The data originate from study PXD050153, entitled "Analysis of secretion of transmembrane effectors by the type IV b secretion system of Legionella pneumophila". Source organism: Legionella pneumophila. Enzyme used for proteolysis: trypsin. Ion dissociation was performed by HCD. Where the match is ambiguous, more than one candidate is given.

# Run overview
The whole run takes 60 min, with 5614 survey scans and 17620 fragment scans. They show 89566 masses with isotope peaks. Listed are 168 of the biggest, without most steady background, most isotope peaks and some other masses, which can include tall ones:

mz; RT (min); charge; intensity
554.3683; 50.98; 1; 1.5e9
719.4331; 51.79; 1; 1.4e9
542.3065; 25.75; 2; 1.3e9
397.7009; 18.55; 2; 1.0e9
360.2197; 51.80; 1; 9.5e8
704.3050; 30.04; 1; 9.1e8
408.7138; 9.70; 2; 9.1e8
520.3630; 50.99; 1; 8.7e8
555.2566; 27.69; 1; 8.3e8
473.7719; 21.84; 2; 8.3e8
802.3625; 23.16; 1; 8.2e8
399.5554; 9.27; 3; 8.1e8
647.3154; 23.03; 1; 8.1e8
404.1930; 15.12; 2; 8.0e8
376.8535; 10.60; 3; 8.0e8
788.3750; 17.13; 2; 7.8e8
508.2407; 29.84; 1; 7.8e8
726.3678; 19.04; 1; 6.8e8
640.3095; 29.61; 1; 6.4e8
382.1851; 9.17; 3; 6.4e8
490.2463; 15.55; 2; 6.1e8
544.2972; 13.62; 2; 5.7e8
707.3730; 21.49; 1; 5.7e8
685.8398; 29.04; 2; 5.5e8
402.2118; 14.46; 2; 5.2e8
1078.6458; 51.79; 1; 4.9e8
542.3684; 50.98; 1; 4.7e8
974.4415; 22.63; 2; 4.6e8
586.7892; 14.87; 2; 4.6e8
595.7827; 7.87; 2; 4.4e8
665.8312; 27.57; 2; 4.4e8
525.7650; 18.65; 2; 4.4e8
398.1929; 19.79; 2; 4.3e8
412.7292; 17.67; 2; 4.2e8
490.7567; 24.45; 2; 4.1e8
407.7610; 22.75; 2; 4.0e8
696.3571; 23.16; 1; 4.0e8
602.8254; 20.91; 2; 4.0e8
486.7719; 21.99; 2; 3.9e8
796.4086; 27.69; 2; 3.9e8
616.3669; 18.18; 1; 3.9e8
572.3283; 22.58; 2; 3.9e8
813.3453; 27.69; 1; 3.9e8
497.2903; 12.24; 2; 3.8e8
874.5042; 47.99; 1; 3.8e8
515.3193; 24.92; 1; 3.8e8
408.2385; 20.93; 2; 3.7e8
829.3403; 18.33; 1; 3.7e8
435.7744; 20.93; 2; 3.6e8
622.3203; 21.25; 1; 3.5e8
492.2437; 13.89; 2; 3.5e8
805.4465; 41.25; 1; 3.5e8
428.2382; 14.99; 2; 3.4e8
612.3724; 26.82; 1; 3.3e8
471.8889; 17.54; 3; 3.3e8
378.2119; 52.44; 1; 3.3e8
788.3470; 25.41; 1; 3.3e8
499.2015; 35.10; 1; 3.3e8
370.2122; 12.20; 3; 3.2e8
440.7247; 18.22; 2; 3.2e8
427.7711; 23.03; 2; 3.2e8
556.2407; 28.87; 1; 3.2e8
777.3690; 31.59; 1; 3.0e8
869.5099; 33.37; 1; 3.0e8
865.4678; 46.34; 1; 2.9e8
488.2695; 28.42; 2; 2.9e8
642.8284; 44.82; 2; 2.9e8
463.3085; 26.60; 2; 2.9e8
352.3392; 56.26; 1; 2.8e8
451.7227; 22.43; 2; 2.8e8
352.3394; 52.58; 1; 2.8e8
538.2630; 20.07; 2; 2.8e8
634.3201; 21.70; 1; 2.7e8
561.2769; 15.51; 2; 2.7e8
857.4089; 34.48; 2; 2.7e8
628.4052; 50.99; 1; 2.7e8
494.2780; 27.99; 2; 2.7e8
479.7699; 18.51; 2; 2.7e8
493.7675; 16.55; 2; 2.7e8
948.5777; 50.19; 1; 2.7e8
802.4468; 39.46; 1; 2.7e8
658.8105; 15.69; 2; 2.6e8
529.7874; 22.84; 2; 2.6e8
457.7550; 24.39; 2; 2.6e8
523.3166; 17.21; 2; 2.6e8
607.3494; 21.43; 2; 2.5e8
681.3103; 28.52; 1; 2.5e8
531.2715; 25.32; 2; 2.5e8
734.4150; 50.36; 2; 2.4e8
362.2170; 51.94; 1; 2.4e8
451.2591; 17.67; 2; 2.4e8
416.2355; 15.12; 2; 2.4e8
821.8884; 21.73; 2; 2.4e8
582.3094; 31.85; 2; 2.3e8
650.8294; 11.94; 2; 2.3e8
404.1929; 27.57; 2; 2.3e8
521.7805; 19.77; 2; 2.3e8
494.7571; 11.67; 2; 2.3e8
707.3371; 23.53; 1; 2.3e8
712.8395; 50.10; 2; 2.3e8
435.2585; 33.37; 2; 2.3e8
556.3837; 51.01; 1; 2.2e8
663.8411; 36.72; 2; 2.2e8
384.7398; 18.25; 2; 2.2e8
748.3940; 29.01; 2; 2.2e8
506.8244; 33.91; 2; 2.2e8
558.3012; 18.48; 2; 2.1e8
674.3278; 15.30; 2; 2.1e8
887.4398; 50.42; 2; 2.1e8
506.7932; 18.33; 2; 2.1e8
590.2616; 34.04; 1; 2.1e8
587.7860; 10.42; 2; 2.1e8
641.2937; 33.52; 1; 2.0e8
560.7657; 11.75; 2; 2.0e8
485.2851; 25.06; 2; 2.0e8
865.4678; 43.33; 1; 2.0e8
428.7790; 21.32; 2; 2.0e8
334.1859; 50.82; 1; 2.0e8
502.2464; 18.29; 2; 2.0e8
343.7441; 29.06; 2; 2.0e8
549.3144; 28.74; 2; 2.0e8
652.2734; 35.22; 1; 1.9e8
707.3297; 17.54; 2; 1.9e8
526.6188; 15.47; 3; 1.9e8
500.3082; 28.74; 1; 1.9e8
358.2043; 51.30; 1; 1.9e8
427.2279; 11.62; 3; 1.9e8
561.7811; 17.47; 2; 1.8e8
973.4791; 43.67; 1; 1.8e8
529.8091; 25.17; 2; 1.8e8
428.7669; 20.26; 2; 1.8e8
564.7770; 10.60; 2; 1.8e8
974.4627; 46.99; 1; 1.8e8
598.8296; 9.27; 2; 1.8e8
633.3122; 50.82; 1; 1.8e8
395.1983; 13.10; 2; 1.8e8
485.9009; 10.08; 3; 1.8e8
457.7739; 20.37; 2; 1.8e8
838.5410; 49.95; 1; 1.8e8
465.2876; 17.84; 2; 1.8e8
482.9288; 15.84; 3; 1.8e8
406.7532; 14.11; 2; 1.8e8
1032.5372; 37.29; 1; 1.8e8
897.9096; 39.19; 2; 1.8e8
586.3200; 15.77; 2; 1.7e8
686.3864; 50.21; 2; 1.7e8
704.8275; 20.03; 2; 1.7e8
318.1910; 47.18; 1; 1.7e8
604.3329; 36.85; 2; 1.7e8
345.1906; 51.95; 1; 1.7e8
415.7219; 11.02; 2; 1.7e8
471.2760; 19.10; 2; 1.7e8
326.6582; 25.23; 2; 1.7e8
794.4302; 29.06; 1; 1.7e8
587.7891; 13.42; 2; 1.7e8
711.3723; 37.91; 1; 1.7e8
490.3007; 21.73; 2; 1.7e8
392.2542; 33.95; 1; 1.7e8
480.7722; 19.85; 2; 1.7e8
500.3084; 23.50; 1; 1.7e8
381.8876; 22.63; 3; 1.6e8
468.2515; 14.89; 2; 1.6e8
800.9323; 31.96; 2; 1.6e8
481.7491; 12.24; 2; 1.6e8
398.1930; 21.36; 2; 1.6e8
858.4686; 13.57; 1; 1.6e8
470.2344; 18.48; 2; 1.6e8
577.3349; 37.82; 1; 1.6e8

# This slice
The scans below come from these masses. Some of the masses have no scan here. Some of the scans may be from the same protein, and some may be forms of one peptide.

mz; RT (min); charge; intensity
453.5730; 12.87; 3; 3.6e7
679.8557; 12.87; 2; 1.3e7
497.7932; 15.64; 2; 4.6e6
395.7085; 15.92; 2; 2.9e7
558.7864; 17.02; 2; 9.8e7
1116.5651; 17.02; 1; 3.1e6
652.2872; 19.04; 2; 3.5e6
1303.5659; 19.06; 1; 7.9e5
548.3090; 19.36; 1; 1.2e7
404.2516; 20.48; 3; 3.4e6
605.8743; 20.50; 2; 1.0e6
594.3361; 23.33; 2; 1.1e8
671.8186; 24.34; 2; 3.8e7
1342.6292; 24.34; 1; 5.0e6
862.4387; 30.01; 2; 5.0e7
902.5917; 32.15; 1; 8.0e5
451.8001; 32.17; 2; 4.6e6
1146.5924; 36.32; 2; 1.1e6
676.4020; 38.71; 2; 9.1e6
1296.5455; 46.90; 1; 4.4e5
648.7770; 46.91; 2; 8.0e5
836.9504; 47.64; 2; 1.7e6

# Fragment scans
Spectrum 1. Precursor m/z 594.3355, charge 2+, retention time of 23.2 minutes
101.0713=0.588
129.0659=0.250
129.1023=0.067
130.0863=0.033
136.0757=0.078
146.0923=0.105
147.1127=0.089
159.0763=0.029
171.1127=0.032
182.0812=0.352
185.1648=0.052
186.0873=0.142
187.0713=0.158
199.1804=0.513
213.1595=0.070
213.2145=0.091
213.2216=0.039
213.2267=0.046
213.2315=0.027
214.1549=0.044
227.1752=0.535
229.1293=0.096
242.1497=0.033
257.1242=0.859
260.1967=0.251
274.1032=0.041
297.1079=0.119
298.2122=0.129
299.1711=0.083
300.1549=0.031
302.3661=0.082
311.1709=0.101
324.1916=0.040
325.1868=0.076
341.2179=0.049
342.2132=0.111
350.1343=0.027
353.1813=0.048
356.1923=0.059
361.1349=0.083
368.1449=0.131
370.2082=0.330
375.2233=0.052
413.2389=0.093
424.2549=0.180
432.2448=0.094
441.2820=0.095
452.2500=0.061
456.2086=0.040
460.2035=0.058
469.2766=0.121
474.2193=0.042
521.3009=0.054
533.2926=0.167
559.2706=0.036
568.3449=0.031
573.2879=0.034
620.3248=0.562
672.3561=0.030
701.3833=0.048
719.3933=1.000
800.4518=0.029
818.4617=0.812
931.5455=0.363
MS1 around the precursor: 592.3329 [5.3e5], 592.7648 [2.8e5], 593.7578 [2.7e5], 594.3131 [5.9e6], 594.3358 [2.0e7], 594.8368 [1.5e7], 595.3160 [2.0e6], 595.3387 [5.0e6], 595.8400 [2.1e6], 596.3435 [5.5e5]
Peak labels: {"a2": 101.0713, "b2": 129.0659, "y1-H2O": 129.1023, "y1-NH3": 130.0863, "y1": 147.1127, "int TG": 159.0763, "int LV-CO": 185.1648, "int GQ": 186.0873, "int LV": 213.1595, "int QL-CO": 214.1549, "a3": 229.1293, "int QL": 242.1497, "b3": 257.1242, "y2": 260.1967, "int TGD": 274.1032, "int GQL": 299.1711, "int QLV": 341.2179, "a4": 342.2132, "b4-NH3": 353.1813, "int STGD": 361.1349, "b4": 370.2082, "y3": 375.2233, "y4": 432.2448, "a5": 441.2820, "b5-NH3": 452.2500, "b5": 469.2766, "y10-H2O²⁺": 521.3009, "y5": 533.2926, "b6": 568.3449, "y6": 620.3248, "y7-H2O": 701.3833, "y7": 719.3933, "y8-H2O": 800.4518, "y8": 818.4617, "y9": 931.5455}
Sequences that fit:
1) AGQLVVSTGDLK (confident, 99%)

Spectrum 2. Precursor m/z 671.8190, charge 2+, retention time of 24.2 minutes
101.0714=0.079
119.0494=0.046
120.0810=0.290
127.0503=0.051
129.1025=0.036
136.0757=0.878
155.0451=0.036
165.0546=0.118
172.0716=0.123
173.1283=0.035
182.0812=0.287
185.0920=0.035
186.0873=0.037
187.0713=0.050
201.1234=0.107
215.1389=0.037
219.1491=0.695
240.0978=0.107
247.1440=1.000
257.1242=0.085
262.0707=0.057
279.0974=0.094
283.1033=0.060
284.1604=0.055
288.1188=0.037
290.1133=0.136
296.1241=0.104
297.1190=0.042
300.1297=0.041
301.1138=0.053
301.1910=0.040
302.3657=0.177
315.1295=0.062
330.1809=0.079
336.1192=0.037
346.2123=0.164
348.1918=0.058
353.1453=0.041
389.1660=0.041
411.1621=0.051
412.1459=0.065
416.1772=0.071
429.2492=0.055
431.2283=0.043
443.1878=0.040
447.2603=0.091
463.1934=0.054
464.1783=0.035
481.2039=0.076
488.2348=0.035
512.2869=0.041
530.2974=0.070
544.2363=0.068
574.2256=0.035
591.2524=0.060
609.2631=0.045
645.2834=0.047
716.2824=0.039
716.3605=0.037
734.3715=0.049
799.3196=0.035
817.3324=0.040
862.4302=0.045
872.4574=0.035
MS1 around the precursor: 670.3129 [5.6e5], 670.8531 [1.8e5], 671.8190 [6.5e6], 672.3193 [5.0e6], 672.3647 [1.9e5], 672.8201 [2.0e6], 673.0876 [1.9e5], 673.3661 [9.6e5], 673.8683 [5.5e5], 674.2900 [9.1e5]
Peak labels: {"imm(Q)": 101.0714, "imm(F)": 120.0810, "imm(Y)": 136.0757, "int GN": 172.0716, "int VT-CO": 173.1283, "y1": 182.0812, "int QG": 186.0873, "int GE": 187.0713, "int VT": 201.1234, "a2": 219.1491, "b2": 247.1440, "int QQ": 257.1242, "y2-NH3": 279.0974, "int TGE": 288.1188, "y2": 296.1241, "int GEQ-H2O": 297.1190, "int QGN": 300.1297, "int GEQ": 315.1295, "int FVT-H2O": 330.1809, "y3-NH3": 336.1192, "b3": 346.2123, "int FVT": 348.1918, "y3": 353.1453, "int TTGE": 389.1660, "int TGEQ": 416.1772, "b4-H2O": 429.2492, "int GEQQ": 443.1878, "b4": 447.2603, "y4-H2O": 463.1934, "y4-NH3": 464.1783, "y4": 481.2039, "b5-H2O": 530.2974, "y5": 609.2631, "b7-H2O": 716.3605, "b7": 734.3715, "b8": 862.4302}
Sequences that fit:
1) VFVTTGEQQGNY (confident, 99%)

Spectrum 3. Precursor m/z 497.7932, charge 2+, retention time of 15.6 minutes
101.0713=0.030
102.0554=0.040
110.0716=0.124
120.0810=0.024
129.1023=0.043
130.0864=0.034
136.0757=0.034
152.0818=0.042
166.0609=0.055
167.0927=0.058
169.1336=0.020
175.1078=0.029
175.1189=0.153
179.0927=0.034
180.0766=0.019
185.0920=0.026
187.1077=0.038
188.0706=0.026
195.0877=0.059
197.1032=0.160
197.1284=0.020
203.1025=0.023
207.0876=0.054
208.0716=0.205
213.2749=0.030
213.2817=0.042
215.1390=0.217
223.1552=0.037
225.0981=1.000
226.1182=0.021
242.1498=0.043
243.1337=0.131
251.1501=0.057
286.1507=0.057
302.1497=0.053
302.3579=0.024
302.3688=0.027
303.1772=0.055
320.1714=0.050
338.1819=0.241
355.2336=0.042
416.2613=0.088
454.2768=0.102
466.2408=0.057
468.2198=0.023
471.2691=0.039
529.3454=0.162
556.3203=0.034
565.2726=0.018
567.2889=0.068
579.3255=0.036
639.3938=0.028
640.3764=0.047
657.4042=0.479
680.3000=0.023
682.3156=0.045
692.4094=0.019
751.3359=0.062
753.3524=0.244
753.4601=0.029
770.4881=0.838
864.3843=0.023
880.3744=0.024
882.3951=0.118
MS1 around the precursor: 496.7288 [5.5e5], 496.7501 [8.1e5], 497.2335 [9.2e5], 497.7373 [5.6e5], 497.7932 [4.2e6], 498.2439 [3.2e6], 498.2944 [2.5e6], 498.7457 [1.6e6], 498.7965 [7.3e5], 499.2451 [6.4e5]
Peak labels: {"imm(Q)": 101.0713, "imm(H)": 110.0716, "y1": 175.1189, "a2": 197.1032, "b2-H2O": 207.0876, "int HL-CO": 223.1552, "b2": 225.0981, "int LQ": 242.1498, "int HL": 251.1501, "y2-NH3": 286.1507, "y2": 303.1772, "b3-H2O": 320.1714, "b3": 338.1819, "int LQL": 355.2336, "y3": 416.2613, "y7²⁺": 454.2768, "b4": 466.2408, "y4": 529.3454, "b5": 579.3255, "y5-NH3": 640.3764, "y5": 657.4042, "b6": 692.4094, "y6-NH3": 753.4601, "y6": 770.4881}
Sequences that fit:
1) SHLQLIQR (tentative, 50%)
2) SHLQLLQR (tentative, 50%)
Leucine and isoleucine cannot be told apart here.

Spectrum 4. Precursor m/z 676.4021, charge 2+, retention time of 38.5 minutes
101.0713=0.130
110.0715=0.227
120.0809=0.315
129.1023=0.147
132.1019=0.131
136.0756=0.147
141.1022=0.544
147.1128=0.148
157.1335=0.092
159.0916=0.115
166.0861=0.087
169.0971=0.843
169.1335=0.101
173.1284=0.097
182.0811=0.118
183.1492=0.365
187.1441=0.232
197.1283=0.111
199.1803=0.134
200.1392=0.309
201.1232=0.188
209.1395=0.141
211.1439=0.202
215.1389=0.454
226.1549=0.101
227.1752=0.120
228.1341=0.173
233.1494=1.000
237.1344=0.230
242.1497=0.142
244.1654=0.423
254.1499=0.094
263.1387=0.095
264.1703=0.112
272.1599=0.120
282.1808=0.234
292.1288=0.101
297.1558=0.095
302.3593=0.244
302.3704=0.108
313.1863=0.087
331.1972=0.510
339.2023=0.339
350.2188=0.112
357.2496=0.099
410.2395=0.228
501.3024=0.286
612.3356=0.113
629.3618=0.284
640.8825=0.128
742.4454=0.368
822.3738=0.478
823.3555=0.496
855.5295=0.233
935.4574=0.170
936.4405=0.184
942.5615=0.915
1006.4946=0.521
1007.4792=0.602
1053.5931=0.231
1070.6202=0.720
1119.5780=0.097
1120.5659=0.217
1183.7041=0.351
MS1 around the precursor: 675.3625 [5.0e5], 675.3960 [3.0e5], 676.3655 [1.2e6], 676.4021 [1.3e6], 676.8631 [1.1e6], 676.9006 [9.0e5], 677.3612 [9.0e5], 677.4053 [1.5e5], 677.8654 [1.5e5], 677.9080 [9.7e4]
Peak labels: {"imm(Q)": 101.0713, "y1-H2O": 129.1023, "a2": 141.1022, "y1": 147.1128, "b2": 169.0971, "int SL-CO": 173.1284, "int PI-CO": 183.1492, "int LI-CO": 199.1803, "int SL": 201.1232, "int PI": 211.1439, "y2-H2O": 226.1549, "int LI": 227.1752, "int IQ": 242.1497, "y2": 244.1654, "b3-H2O": 264.1703, "b3": 282.1808, "y3-H2O": 313.1863, "y3": 331.1972, "int PIQ": 339.2023, "b4": 410.2395, "y5": 501.3024, "y6-NH3": 612.3356, "y6": 629.3618, "y12²⁺": 640.8825, "y7": 742.4454, "y8": 855.5295, "y9": 942.5615, "y10-NH3": 1053.5931, "y10": 1070.6202, "y11": 1183.7041}
Sequences that fit:
1) APIQSLIQGISPK (confident, 99%)

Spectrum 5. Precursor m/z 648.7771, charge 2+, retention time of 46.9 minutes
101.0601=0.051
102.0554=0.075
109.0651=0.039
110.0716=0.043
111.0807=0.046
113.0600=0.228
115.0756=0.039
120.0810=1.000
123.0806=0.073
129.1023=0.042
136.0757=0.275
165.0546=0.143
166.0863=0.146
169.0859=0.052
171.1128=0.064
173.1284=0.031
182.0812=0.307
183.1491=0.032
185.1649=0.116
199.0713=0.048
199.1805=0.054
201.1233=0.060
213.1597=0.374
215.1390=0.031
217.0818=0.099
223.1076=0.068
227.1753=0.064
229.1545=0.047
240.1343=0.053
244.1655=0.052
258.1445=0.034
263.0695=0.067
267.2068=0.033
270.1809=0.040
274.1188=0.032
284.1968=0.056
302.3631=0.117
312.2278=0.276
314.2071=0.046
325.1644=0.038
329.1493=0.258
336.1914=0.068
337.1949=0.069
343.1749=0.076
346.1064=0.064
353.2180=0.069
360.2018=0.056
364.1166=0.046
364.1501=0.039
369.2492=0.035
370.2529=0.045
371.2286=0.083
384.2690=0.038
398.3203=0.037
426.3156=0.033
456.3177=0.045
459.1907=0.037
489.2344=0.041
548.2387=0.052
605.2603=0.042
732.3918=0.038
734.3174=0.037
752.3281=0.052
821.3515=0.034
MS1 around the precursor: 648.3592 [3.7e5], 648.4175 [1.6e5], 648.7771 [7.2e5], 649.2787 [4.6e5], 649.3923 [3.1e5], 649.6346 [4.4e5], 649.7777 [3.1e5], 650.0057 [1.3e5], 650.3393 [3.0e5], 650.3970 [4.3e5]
Peak labels: {"imm(E)": 102.0554, "imm(F)": 120.0810, "imm(Y)": 136.0757, "y1": 182.0812, "b2-CH4SO": 199.0713, "b2": 263.0695, "y2": 329.1493, "b3-H2O": 346.1064, "b3": 364.1166, "int FSE": 364.1501, "b4-H2O": 459.1907, "b5": 548.2387, "b6": 605.2603, "b7-H2O": 734.3174, "b7": 752.3281, "b8-H2O": 821.3515}
Sequences that fit:
1) M[+15.9949]DTLAGFSEFY (confident, 99%)

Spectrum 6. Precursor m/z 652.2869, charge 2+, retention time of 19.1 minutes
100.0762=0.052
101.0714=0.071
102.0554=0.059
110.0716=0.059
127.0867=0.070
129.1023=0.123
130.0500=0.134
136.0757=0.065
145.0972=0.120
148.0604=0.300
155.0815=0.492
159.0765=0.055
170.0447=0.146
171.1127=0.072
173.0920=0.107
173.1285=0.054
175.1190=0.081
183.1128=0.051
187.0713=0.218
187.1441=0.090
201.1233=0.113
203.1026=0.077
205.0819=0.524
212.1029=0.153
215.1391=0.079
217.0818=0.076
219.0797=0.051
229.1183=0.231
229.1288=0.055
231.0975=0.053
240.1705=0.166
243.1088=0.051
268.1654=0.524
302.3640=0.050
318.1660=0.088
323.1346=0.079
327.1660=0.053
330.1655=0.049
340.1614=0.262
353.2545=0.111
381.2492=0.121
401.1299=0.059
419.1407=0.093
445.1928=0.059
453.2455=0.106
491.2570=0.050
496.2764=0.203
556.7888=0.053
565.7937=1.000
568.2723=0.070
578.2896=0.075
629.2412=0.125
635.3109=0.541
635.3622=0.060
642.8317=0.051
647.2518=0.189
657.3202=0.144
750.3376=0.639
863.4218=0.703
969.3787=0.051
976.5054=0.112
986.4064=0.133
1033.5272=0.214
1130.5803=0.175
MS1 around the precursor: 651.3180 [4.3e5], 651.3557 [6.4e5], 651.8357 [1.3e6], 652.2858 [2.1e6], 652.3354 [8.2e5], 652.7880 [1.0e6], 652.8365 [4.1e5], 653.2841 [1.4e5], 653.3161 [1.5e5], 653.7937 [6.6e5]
Peak labels: {"imm(Q)": 101.0714, "y1-H2O": 130.0500, "y1": 148.0604, "y2-H2O": 187.0713, "a2": 201.1233, "y2": 205.0819, "b2": 229.1183, "y3": 318.1660, "b3": 330.1655, "b4": 445.1928, "b6-H2O": 629.2412, "b6": 647.2518, "y6": 657.3202, "b9-NH3": 969.3787, "b9": 986.4064}
Sequences that fit:
1) LDTDSDPNQLGQ[+0.9840] (confident, 99%)

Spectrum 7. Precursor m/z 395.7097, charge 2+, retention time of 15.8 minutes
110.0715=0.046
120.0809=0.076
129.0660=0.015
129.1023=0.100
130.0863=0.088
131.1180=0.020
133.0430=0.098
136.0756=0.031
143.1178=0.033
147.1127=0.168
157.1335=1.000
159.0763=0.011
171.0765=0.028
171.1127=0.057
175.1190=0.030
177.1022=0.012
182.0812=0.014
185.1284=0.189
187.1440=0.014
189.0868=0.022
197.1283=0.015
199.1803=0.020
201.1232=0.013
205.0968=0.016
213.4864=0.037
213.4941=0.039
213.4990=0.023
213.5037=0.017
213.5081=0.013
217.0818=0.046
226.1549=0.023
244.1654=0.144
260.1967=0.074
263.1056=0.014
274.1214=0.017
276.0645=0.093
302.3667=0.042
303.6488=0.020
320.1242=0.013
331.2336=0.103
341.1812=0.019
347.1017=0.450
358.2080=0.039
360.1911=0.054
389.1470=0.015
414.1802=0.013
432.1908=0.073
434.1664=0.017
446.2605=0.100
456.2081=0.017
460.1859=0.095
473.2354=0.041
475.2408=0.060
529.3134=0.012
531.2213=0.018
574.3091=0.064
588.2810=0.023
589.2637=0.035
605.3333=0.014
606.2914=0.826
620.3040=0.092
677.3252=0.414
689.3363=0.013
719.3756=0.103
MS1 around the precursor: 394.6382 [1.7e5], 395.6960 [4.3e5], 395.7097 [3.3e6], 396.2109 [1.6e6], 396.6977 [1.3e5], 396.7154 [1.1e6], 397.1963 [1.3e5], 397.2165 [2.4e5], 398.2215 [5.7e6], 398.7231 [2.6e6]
Peak labels: {"y1-H2O": 129.1023, "y1-NH3": 130.0863, "imm(C(cam))": 133.0430, "y1": 147.1127, "a2": 157.1335, "b2": 185.1284, "y2": 260.1967, "int LC[+57.0215]": 274.1214, "int C[+57.0215]D": 276.0645, "y5²⁺": 303.6488, "y3": 331.2336, "int C[+57.0215]DA": 347.1017, "y6²⁺": 360.1911, "int LC[+57.0215]D": 389.1470, "a4": 432.1908, "y4": 446.2605, "b4": 460.1859, "b5": 531.2213, "y5-H2O": 588.2810, "y5-NH3": 589.2637, "y5": 606.2914, "y6": 719.3756}
Sequences that fit:
1) ALC[+57.0215]DAIK (confident, 99%)

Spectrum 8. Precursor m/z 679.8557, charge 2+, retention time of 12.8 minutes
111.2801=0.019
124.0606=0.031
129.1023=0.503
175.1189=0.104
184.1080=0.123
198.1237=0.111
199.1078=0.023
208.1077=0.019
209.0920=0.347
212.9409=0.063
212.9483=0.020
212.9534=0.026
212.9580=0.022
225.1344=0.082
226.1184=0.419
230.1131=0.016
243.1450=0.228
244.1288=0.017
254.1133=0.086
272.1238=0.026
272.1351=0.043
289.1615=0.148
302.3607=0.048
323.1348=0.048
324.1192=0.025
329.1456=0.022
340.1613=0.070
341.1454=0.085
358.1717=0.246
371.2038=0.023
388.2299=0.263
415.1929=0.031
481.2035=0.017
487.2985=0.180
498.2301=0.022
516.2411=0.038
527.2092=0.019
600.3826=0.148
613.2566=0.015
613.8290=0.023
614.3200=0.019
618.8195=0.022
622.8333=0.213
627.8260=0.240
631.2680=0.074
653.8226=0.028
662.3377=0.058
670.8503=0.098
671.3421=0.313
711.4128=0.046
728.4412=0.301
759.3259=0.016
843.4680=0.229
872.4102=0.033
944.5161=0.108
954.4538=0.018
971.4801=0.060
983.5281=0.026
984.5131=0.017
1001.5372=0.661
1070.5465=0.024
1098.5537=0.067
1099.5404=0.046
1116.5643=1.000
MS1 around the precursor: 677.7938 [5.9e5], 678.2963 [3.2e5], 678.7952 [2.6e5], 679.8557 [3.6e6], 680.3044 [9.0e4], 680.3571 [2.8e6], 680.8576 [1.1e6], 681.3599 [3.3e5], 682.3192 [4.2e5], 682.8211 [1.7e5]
Peak labels: {"y1": 175.1189, "b2-H2O": 225.1344, "b2-NH3": 226.1184, "b2": 243.1450, "int KD": 244.1288, "y2-NH3": 272.1351, "y2": 289.1615, "b3-H2O": 340.1613, "b3-NH3": 341.1454, "b3": 358.1717, "y3-NH3": 371.2038, "y3": 388.2299, "b4": 415.1929, "y4": 487.2985, "b5-H2O": 498.2301, "b5": 516.2411, "y5": 600.3826, "b6-H2O": 613.2566, "y11-H2O²⁺": 613.8290, "y11-NH3²⁺": 614.3200, "y11²⁺": 622.8333, "b6": 631.2680, "p-H2O²⁺": 670.8503, "p-NH3²⁺": 671.3421, "y6-NH3": 711.4128, "y6": 728.4412, "b7": 759.3259, "y7": 843.4680, "b8": 872.4102, "y8": 944.5161, "b9-NH3": 954.4538, "b9": 971.4801, "y9-H2O": 983.5281, "y9-NH3": 984.5131, "y9": 1001.5372, "b10": 1070.5465, "y10-H2O": 1098.5537, "y10-NH3": 1099.5404, "y10": 1116.5643}
Sequences that fit:
1) NKDGTDQLVVNR (confident, 99%)

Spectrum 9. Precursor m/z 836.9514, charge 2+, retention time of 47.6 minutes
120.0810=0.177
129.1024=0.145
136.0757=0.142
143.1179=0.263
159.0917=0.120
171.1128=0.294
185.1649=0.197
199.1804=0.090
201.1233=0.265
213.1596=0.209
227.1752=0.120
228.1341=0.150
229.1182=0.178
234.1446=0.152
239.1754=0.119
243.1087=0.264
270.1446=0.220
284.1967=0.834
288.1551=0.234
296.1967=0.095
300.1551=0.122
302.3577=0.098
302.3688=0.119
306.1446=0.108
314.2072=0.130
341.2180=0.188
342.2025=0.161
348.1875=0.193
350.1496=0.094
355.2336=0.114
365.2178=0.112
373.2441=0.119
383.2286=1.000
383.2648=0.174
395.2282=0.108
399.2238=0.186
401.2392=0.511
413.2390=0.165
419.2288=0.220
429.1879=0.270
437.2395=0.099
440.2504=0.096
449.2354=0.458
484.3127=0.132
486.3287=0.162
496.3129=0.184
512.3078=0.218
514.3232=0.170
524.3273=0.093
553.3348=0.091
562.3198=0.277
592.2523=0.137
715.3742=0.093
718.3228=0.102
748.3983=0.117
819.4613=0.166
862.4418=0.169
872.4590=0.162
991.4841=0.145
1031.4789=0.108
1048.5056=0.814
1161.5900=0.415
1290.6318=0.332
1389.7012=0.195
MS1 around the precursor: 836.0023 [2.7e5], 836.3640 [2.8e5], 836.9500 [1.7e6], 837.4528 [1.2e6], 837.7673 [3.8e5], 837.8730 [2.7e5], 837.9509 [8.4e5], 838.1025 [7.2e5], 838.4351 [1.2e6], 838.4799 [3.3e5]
Peak labels: {"y1-H2O": 129.1024, "a2": 143.1179, "imm(W)": 159.0917, "b2": 171.1128, "y2": 234.1446, "b3": 284.1967, "int ELG": 300.1551, "int IVE": 342.2025, "y3": 348.1875, "b4": 383.2648, "int VELG": 399.2238, "y4": 449.2354, "a5": 484.3127, "b5": 512.3078, "y5": 562.3198, "y6": 748.3983, "y7": 862.4418, "y8": 991.4841, "y9-NH3": 1031.4789, "y9": 1048.5056, "y10": 1161.5900, "y11": 1290.6318, "y12": 1389.7012}
Sequences that fit:
1) GIIVELGENWLTNSK (confident, 99%)

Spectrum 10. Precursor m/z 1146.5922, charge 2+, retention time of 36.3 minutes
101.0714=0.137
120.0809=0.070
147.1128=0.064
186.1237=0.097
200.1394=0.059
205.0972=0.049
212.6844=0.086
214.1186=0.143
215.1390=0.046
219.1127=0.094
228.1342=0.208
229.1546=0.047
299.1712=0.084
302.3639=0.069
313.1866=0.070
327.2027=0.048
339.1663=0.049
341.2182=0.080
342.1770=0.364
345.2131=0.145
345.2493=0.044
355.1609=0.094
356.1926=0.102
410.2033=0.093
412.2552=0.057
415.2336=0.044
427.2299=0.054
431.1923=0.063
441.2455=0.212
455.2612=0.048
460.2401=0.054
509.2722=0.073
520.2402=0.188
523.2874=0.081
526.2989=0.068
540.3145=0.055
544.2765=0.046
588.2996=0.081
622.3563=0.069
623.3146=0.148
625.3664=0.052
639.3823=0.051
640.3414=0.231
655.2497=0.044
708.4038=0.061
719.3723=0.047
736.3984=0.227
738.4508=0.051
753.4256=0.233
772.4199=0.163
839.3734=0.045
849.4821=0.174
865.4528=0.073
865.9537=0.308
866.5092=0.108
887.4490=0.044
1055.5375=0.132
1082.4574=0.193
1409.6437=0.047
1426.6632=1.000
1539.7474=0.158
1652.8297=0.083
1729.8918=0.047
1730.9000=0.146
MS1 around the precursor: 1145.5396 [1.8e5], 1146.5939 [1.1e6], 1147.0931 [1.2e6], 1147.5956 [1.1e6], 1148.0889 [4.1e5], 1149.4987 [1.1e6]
Peak labels: {"imm(Q)": 101.0714, "y1": 147.1128, "a2": 186.1237, "int VQ-CO": 200.1394, "b2": 214.1186, "int VQ": 228.1342, "int VQA": 299.1712, "int QAL": 313.1866, "y3-H2O": 327.2027, "b3": 342.1770, "y3": 345.2131, "int PADA": 355.1609, "int QVQ": 356.1926, "int VQAL": 412.2552, "int QVQA": 427.2299, "b4": 441.2455, "int VQVQ": 455.2612, "y4": 460.2401, "y5": 588.2996, "b6-NH3": 623.3146, "b6": 640.3414, "int PNC[+57.0215]PAD": 655.2497, "b7-NH3": 736.3984, "b7": 753.4256, "y7": 772.4199, "b8-NH3": 849.4821, "b8": 866.5092, "y8": 887.4490, "y10": 1055.5375, "y13-NH3": 1409.6437, "y13": 1426.6632, "y14": 1539.7474, "y15": 1652.8297}
Sequences that fit:
1) NVQVQALLPNC[+57.0215]PADAIQDPTK (confident, 99%)

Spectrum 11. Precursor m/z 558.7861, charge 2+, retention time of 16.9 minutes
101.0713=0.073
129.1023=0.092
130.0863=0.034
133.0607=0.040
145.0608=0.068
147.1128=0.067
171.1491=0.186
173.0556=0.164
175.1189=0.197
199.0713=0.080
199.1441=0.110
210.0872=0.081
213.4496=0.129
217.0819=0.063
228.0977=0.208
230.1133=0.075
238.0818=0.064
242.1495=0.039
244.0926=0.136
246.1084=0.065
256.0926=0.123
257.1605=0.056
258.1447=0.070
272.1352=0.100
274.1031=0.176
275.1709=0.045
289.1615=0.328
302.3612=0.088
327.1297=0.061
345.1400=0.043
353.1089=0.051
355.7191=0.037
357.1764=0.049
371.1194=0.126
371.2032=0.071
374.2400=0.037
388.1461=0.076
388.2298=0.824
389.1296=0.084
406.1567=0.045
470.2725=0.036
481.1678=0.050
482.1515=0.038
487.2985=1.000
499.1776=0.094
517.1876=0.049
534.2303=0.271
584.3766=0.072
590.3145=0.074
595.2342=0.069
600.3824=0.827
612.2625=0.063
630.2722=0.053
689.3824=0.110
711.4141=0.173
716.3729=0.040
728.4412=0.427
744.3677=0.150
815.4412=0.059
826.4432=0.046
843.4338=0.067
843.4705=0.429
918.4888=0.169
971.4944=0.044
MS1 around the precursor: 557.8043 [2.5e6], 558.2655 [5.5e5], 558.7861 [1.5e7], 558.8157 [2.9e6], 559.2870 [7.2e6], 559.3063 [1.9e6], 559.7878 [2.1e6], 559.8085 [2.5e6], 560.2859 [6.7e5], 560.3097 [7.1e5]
Compared with scan 8, this peptide measures about 242.14 Da lighter. The peaks in common include that scan's y1, y2, y3, y4, y5, y6 and y7. Moved by the same mass: scan 8's b4 to 173.0556 (b2 here), b5 to 274.1031 (b3 here), b6 to 389.1296 (b4 here), b7 to 517.1876 (b5 here), b8 to 630.2722 (b6 here).
Peak labels: {"imm(Q)": 101.0713, "a2": 145.0608, "int VV-CO": 171.1491, "b2": 173.0556, "y1": 175.1189, "int TD-H2O": 199.0713, "int VV": 199.1441, "int TD": 217.0819, "int QL": 242.1495, "int DQ": 244.0926, "a3": 246.1084, "b3-H2O": 256.0926, "y2-NH3": 272.1352, "b3": 274.1031, "y2": 289.1615, "int TDQ-H2O": 327.1297, "int TDQ": 345.1400, "int DQL": 357.1764, "b4-H2O": 371.1194, "y3-NH3": 371.2032, "y3": 388.2298, "b4": 389.1296, "y4-NH3": 470.2725, "y4": 487.2985, "b5-H2O": 499.1776, "b5": 517.1876, "y5": 600.3824, "b6-H2O": 612.2625, "b6": 630.2722, "y6-NH3": 711.4141, "y6": 728.4412, "y7-NH3": 826.4432, "y7": 843.4705}
Sequences that fit:
1) DGTDQLVVNR (confident, 99%)

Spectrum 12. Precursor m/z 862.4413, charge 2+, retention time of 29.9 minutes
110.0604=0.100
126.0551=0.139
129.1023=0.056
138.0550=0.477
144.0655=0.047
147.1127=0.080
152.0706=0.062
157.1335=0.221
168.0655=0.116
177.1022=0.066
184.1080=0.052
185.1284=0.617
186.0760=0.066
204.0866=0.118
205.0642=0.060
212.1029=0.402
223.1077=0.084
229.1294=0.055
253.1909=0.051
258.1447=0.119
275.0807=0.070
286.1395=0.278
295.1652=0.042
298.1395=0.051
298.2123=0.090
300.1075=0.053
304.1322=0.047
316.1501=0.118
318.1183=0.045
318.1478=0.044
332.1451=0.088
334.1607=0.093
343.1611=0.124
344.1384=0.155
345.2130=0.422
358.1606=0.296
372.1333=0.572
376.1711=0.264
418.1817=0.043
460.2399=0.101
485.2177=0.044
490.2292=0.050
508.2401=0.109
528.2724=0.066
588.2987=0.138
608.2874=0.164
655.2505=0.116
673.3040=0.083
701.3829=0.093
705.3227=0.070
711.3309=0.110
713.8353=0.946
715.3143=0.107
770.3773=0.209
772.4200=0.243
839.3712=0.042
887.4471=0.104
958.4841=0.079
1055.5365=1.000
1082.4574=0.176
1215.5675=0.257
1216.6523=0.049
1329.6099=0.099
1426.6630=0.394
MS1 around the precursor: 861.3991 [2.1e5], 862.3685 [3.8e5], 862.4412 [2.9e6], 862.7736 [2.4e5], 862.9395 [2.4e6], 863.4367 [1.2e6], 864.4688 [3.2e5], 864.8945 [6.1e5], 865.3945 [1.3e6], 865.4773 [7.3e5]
Against scan 10, this peptide measures about 568.30 Da lighter. Recurring here: that scan's y1, y3, y4, y5, y7, y8, y10 and y13. Moved by the same mass: scan 10's b7 to 185.1284 (b2 here), b8 to 298.2123 (b3 here).
Peak labels: {"y1-H2O": 129.1023, "y1": 147.1127, "a2": 157.1335, "int PN-CO": 184.1080, "b2": 185.1284, "int PN": 212.1029, "int NC[+57.0215]": 275.0807, "b3": 298.2123, "y3": 345.2130, "int PNC[+57.0215]": 372.1333, "y4": 460.2399, "int LPNC[+57.0215]": 485.2177, "y10²⁺": 528.2724, "y5": 588.2987, "y11²⁺": 608.2874, "int PNC[+57.0215]PAD": 655.2505, "y6": 701.3829, "y13-NH3²⁺": 705.3227, "y13²⁺": 713.8353, "y14²⁺": 770.3773, "y7": 772.4200, "y8": 887.4471, "y9": 958.4841, "y10": 1055.5365, "y11": 1215.5675, "y12": 1329.6099, "y13": 1426.6630}
Sequences that fit:
1) ALLPNC[+57.0215]PADAIQDPTK (confident, 99%)

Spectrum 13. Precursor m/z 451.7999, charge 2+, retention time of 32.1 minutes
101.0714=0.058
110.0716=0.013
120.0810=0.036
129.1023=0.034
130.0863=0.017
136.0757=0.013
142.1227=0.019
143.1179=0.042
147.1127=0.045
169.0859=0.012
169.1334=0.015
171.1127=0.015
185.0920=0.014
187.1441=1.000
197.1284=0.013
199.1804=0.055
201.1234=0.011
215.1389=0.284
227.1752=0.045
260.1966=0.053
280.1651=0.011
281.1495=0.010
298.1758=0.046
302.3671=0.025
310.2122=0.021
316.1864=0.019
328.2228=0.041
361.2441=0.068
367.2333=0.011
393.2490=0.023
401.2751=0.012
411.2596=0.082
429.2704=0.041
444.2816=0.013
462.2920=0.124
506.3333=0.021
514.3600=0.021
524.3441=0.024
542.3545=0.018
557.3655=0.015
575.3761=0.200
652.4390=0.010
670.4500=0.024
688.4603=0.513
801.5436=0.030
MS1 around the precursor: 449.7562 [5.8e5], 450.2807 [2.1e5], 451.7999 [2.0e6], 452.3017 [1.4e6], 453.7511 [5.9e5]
Peak labels: {"y1-H2O": 129.1023, "y1-NH3": 130.0863, "y1": 147.1127, "a2": 187.1441, "b2-H2O": 197.1284, "int LL-CO": 199.1804, "b2": 215.1389, "int LL": 227.1752, "y2": 260.1966, "int LTT-H2O": 298.1758, "b3-H2O": 310.2122, "int LTT": 316.1864, "b3": 328.2228, "y3": 361.2441, "y7²⁺": 401.2751, "int LLTT": 429.2704, "y4-H2O": 444.2816, "y4": 462.2920, "a5": 514.3600, "b5-H2O": 524.3441, "b5": 542.3545, "y5-H2O": 557.3655, "y5": 575.3761, "y6-H2O": 670.4500, "y6": 688.4603, "y7": 801.5436}
Sequences that fit:
1) TLLLTTLK (confident, 99%)

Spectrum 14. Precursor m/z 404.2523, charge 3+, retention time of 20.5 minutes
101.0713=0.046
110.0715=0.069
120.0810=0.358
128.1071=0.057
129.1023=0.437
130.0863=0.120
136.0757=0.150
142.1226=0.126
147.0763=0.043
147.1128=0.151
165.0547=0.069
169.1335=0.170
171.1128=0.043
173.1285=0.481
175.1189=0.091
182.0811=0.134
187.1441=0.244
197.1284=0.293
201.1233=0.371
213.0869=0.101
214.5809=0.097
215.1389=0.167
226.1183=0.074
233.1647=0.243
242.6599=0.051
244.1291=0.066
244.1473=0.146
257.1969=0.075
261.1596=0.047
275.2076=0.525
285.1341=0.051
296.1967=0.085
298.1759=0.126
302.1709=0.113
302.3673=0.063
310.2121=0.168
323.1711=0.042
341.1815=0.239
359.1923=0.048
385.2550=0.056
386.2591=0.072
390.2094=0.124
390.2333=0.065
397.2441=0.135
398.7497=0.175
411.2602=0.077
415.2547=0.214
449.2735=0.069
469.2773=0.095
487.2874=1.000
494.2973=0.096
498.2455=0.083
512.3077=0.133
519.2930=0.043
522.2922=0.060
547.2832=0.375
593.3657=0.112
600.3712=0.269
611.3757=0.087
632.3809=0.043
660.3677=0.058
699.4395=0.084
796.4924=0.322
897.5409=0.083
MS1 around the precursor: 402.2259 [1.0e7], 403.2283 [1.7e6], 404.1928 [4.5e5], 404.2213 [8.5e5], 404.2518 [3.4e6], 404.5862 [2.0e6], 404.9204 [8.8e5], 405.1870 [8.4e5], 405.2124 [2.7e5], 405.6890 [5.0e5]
Peak labels: {"y1-H2O": 129.1023, "y1-NH3": 130.0863, "y1": 147.1128, "int TV-CO": 173.1285, "a2": 187.1441, "b2-H2O": 197.1284, "int TV": 201.1233, "int PD": 213.0869, "b2": 215.1389, "int DK": 244.1291, "y4²⁺": 244.1473, "y2-H2O": 257.1969, "y2": 275.2076, "b3-H2O": 296.1967, "int VTP": 298.1759, "int TVT": 302.1709, "int PVI": 310.2121, "int PDK": 341.1815, "y3": 390.2333, "b4-H2O": 397.2441, "y7²⁺": 398.7497, "int TPVI": 411.2602, "b4": 415.2547, "y8²⁺": 449.2735, "y4-H2O": 469.2773, "y4": 487.2874, "b5-H2O": 494.2973, "b5": 512.3077, "int PVIPD": 522.2922, "b6-H2O": 593.3657, "y5": 600.3712, "b6": 611.3757, "y6": 699.4395, "y7": 796.4924, "y8": 897.5409}
Sequences that fit:
1) ITVTPVIPDKK (confident, 99%)

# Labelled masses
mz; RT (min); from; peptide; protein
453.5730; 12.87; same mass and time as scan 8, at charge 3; NKDGTDQLVVNR; Efflux RND transporter periplasmic adaptor subunit (A0AAN5PQV9)
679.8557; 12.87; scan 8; NKDGTDQLVVNR; Efflux RND transporter periplasmic adaptor subunit (A0AAN5PQV9)
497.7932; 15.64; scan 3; SHLQLIQR (I or L uncertain); icmF
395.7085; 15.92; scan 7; ALC[+57.0215]DAIK; icmF
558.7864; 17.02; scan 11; DGTDQLVVNR; Efflux RND transporter periplasmic adaptor subunit (A0AAN5PQV9)
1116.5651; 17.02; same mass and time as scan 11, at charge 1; DGTDQLVVNR; Efflux RND transporter periplasmic adaptor subunit (A0AAN5PQV9)
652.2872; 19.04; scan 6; LDTDSDPNQLGQ[+0.9840]; Efflux RND transporter periplasmic adaptor subunit (A0AAN5PQV9)
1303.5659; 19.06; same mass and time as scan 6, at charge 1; LDTDSDPNQLGQ[+0.9840]; Efflux RND transporter periplasmic adaptor subunit (A0AAN5PQV9)
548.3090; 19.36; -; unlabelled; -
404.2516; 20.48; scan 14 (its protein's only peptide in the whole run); ITVTPVIPDKK; M23 family metallopeptidase (A0AAN5PJ30) (rests on one peptide)
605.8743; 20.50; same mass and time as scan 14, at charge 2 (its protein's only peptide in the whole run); ITVTPVIPDKK; M23 family metallopeptidase (A0AAN5PJ30) (rests on one peptide)
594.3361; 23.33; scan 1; AGQLVVSTGDLK; Efflux RND transporter periplasmic adaptor subunit (A0AAN5PQV9)
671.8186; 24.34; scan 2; VFVTTGEQQGNY; Efflux RND transporter periplasmic adaptor subunit (A0AAN5PQV9)
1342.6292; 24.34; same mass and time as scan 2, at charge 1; VFVTTGEQQGNY; Efflux RND transporter periplasmic adaptor subunit (A0AAN5PQV9)
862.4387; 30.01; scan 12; ALLPNC[+57.0215]PADAIQDPTK; Efflux RND transporter periplasmic adaptor subunit (A0AAN5PQV9)
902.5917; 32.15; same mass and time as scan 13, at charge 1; TLLLTTLK; icmF
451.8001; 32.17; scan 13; TLLLTTLK; icmF
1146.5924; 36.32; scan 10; NVQVQALLPNC[+57.0215]PADAIQDPTK; Efflux RND transporter periplasmic adaptor subunit (A0AAN5PQV9)
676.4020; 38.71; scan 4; APIQSLIQGISPK; icmF
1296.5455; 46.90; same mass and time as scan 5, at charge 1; M[+15.9949]DTLAGFSEFY; icmF
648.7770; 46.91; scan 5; M[+15.9949]DTLAGFSEFY; icmF
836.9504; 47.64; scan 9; GIIVELGENWLTNSK; icmF

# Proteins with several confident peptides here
- Scans 1, 2, 6, 8, 10, 11 and 12: 7 peptides of Efflux RND transporter periplasmic adaptor subunit (JBK99_12765, A0AAN5PQV9). These scans cover residues 250-270, 351-374, 383-394 and 409-420 of its 420 residues.
- Scans 3, 4, 5, 7, 9 and 13: 6 peptides of IcmF protein (icmF, O54529). These scans cover residues 7-13, 67-89, 126-133, 151-161 and 233-245 of its 973 residues.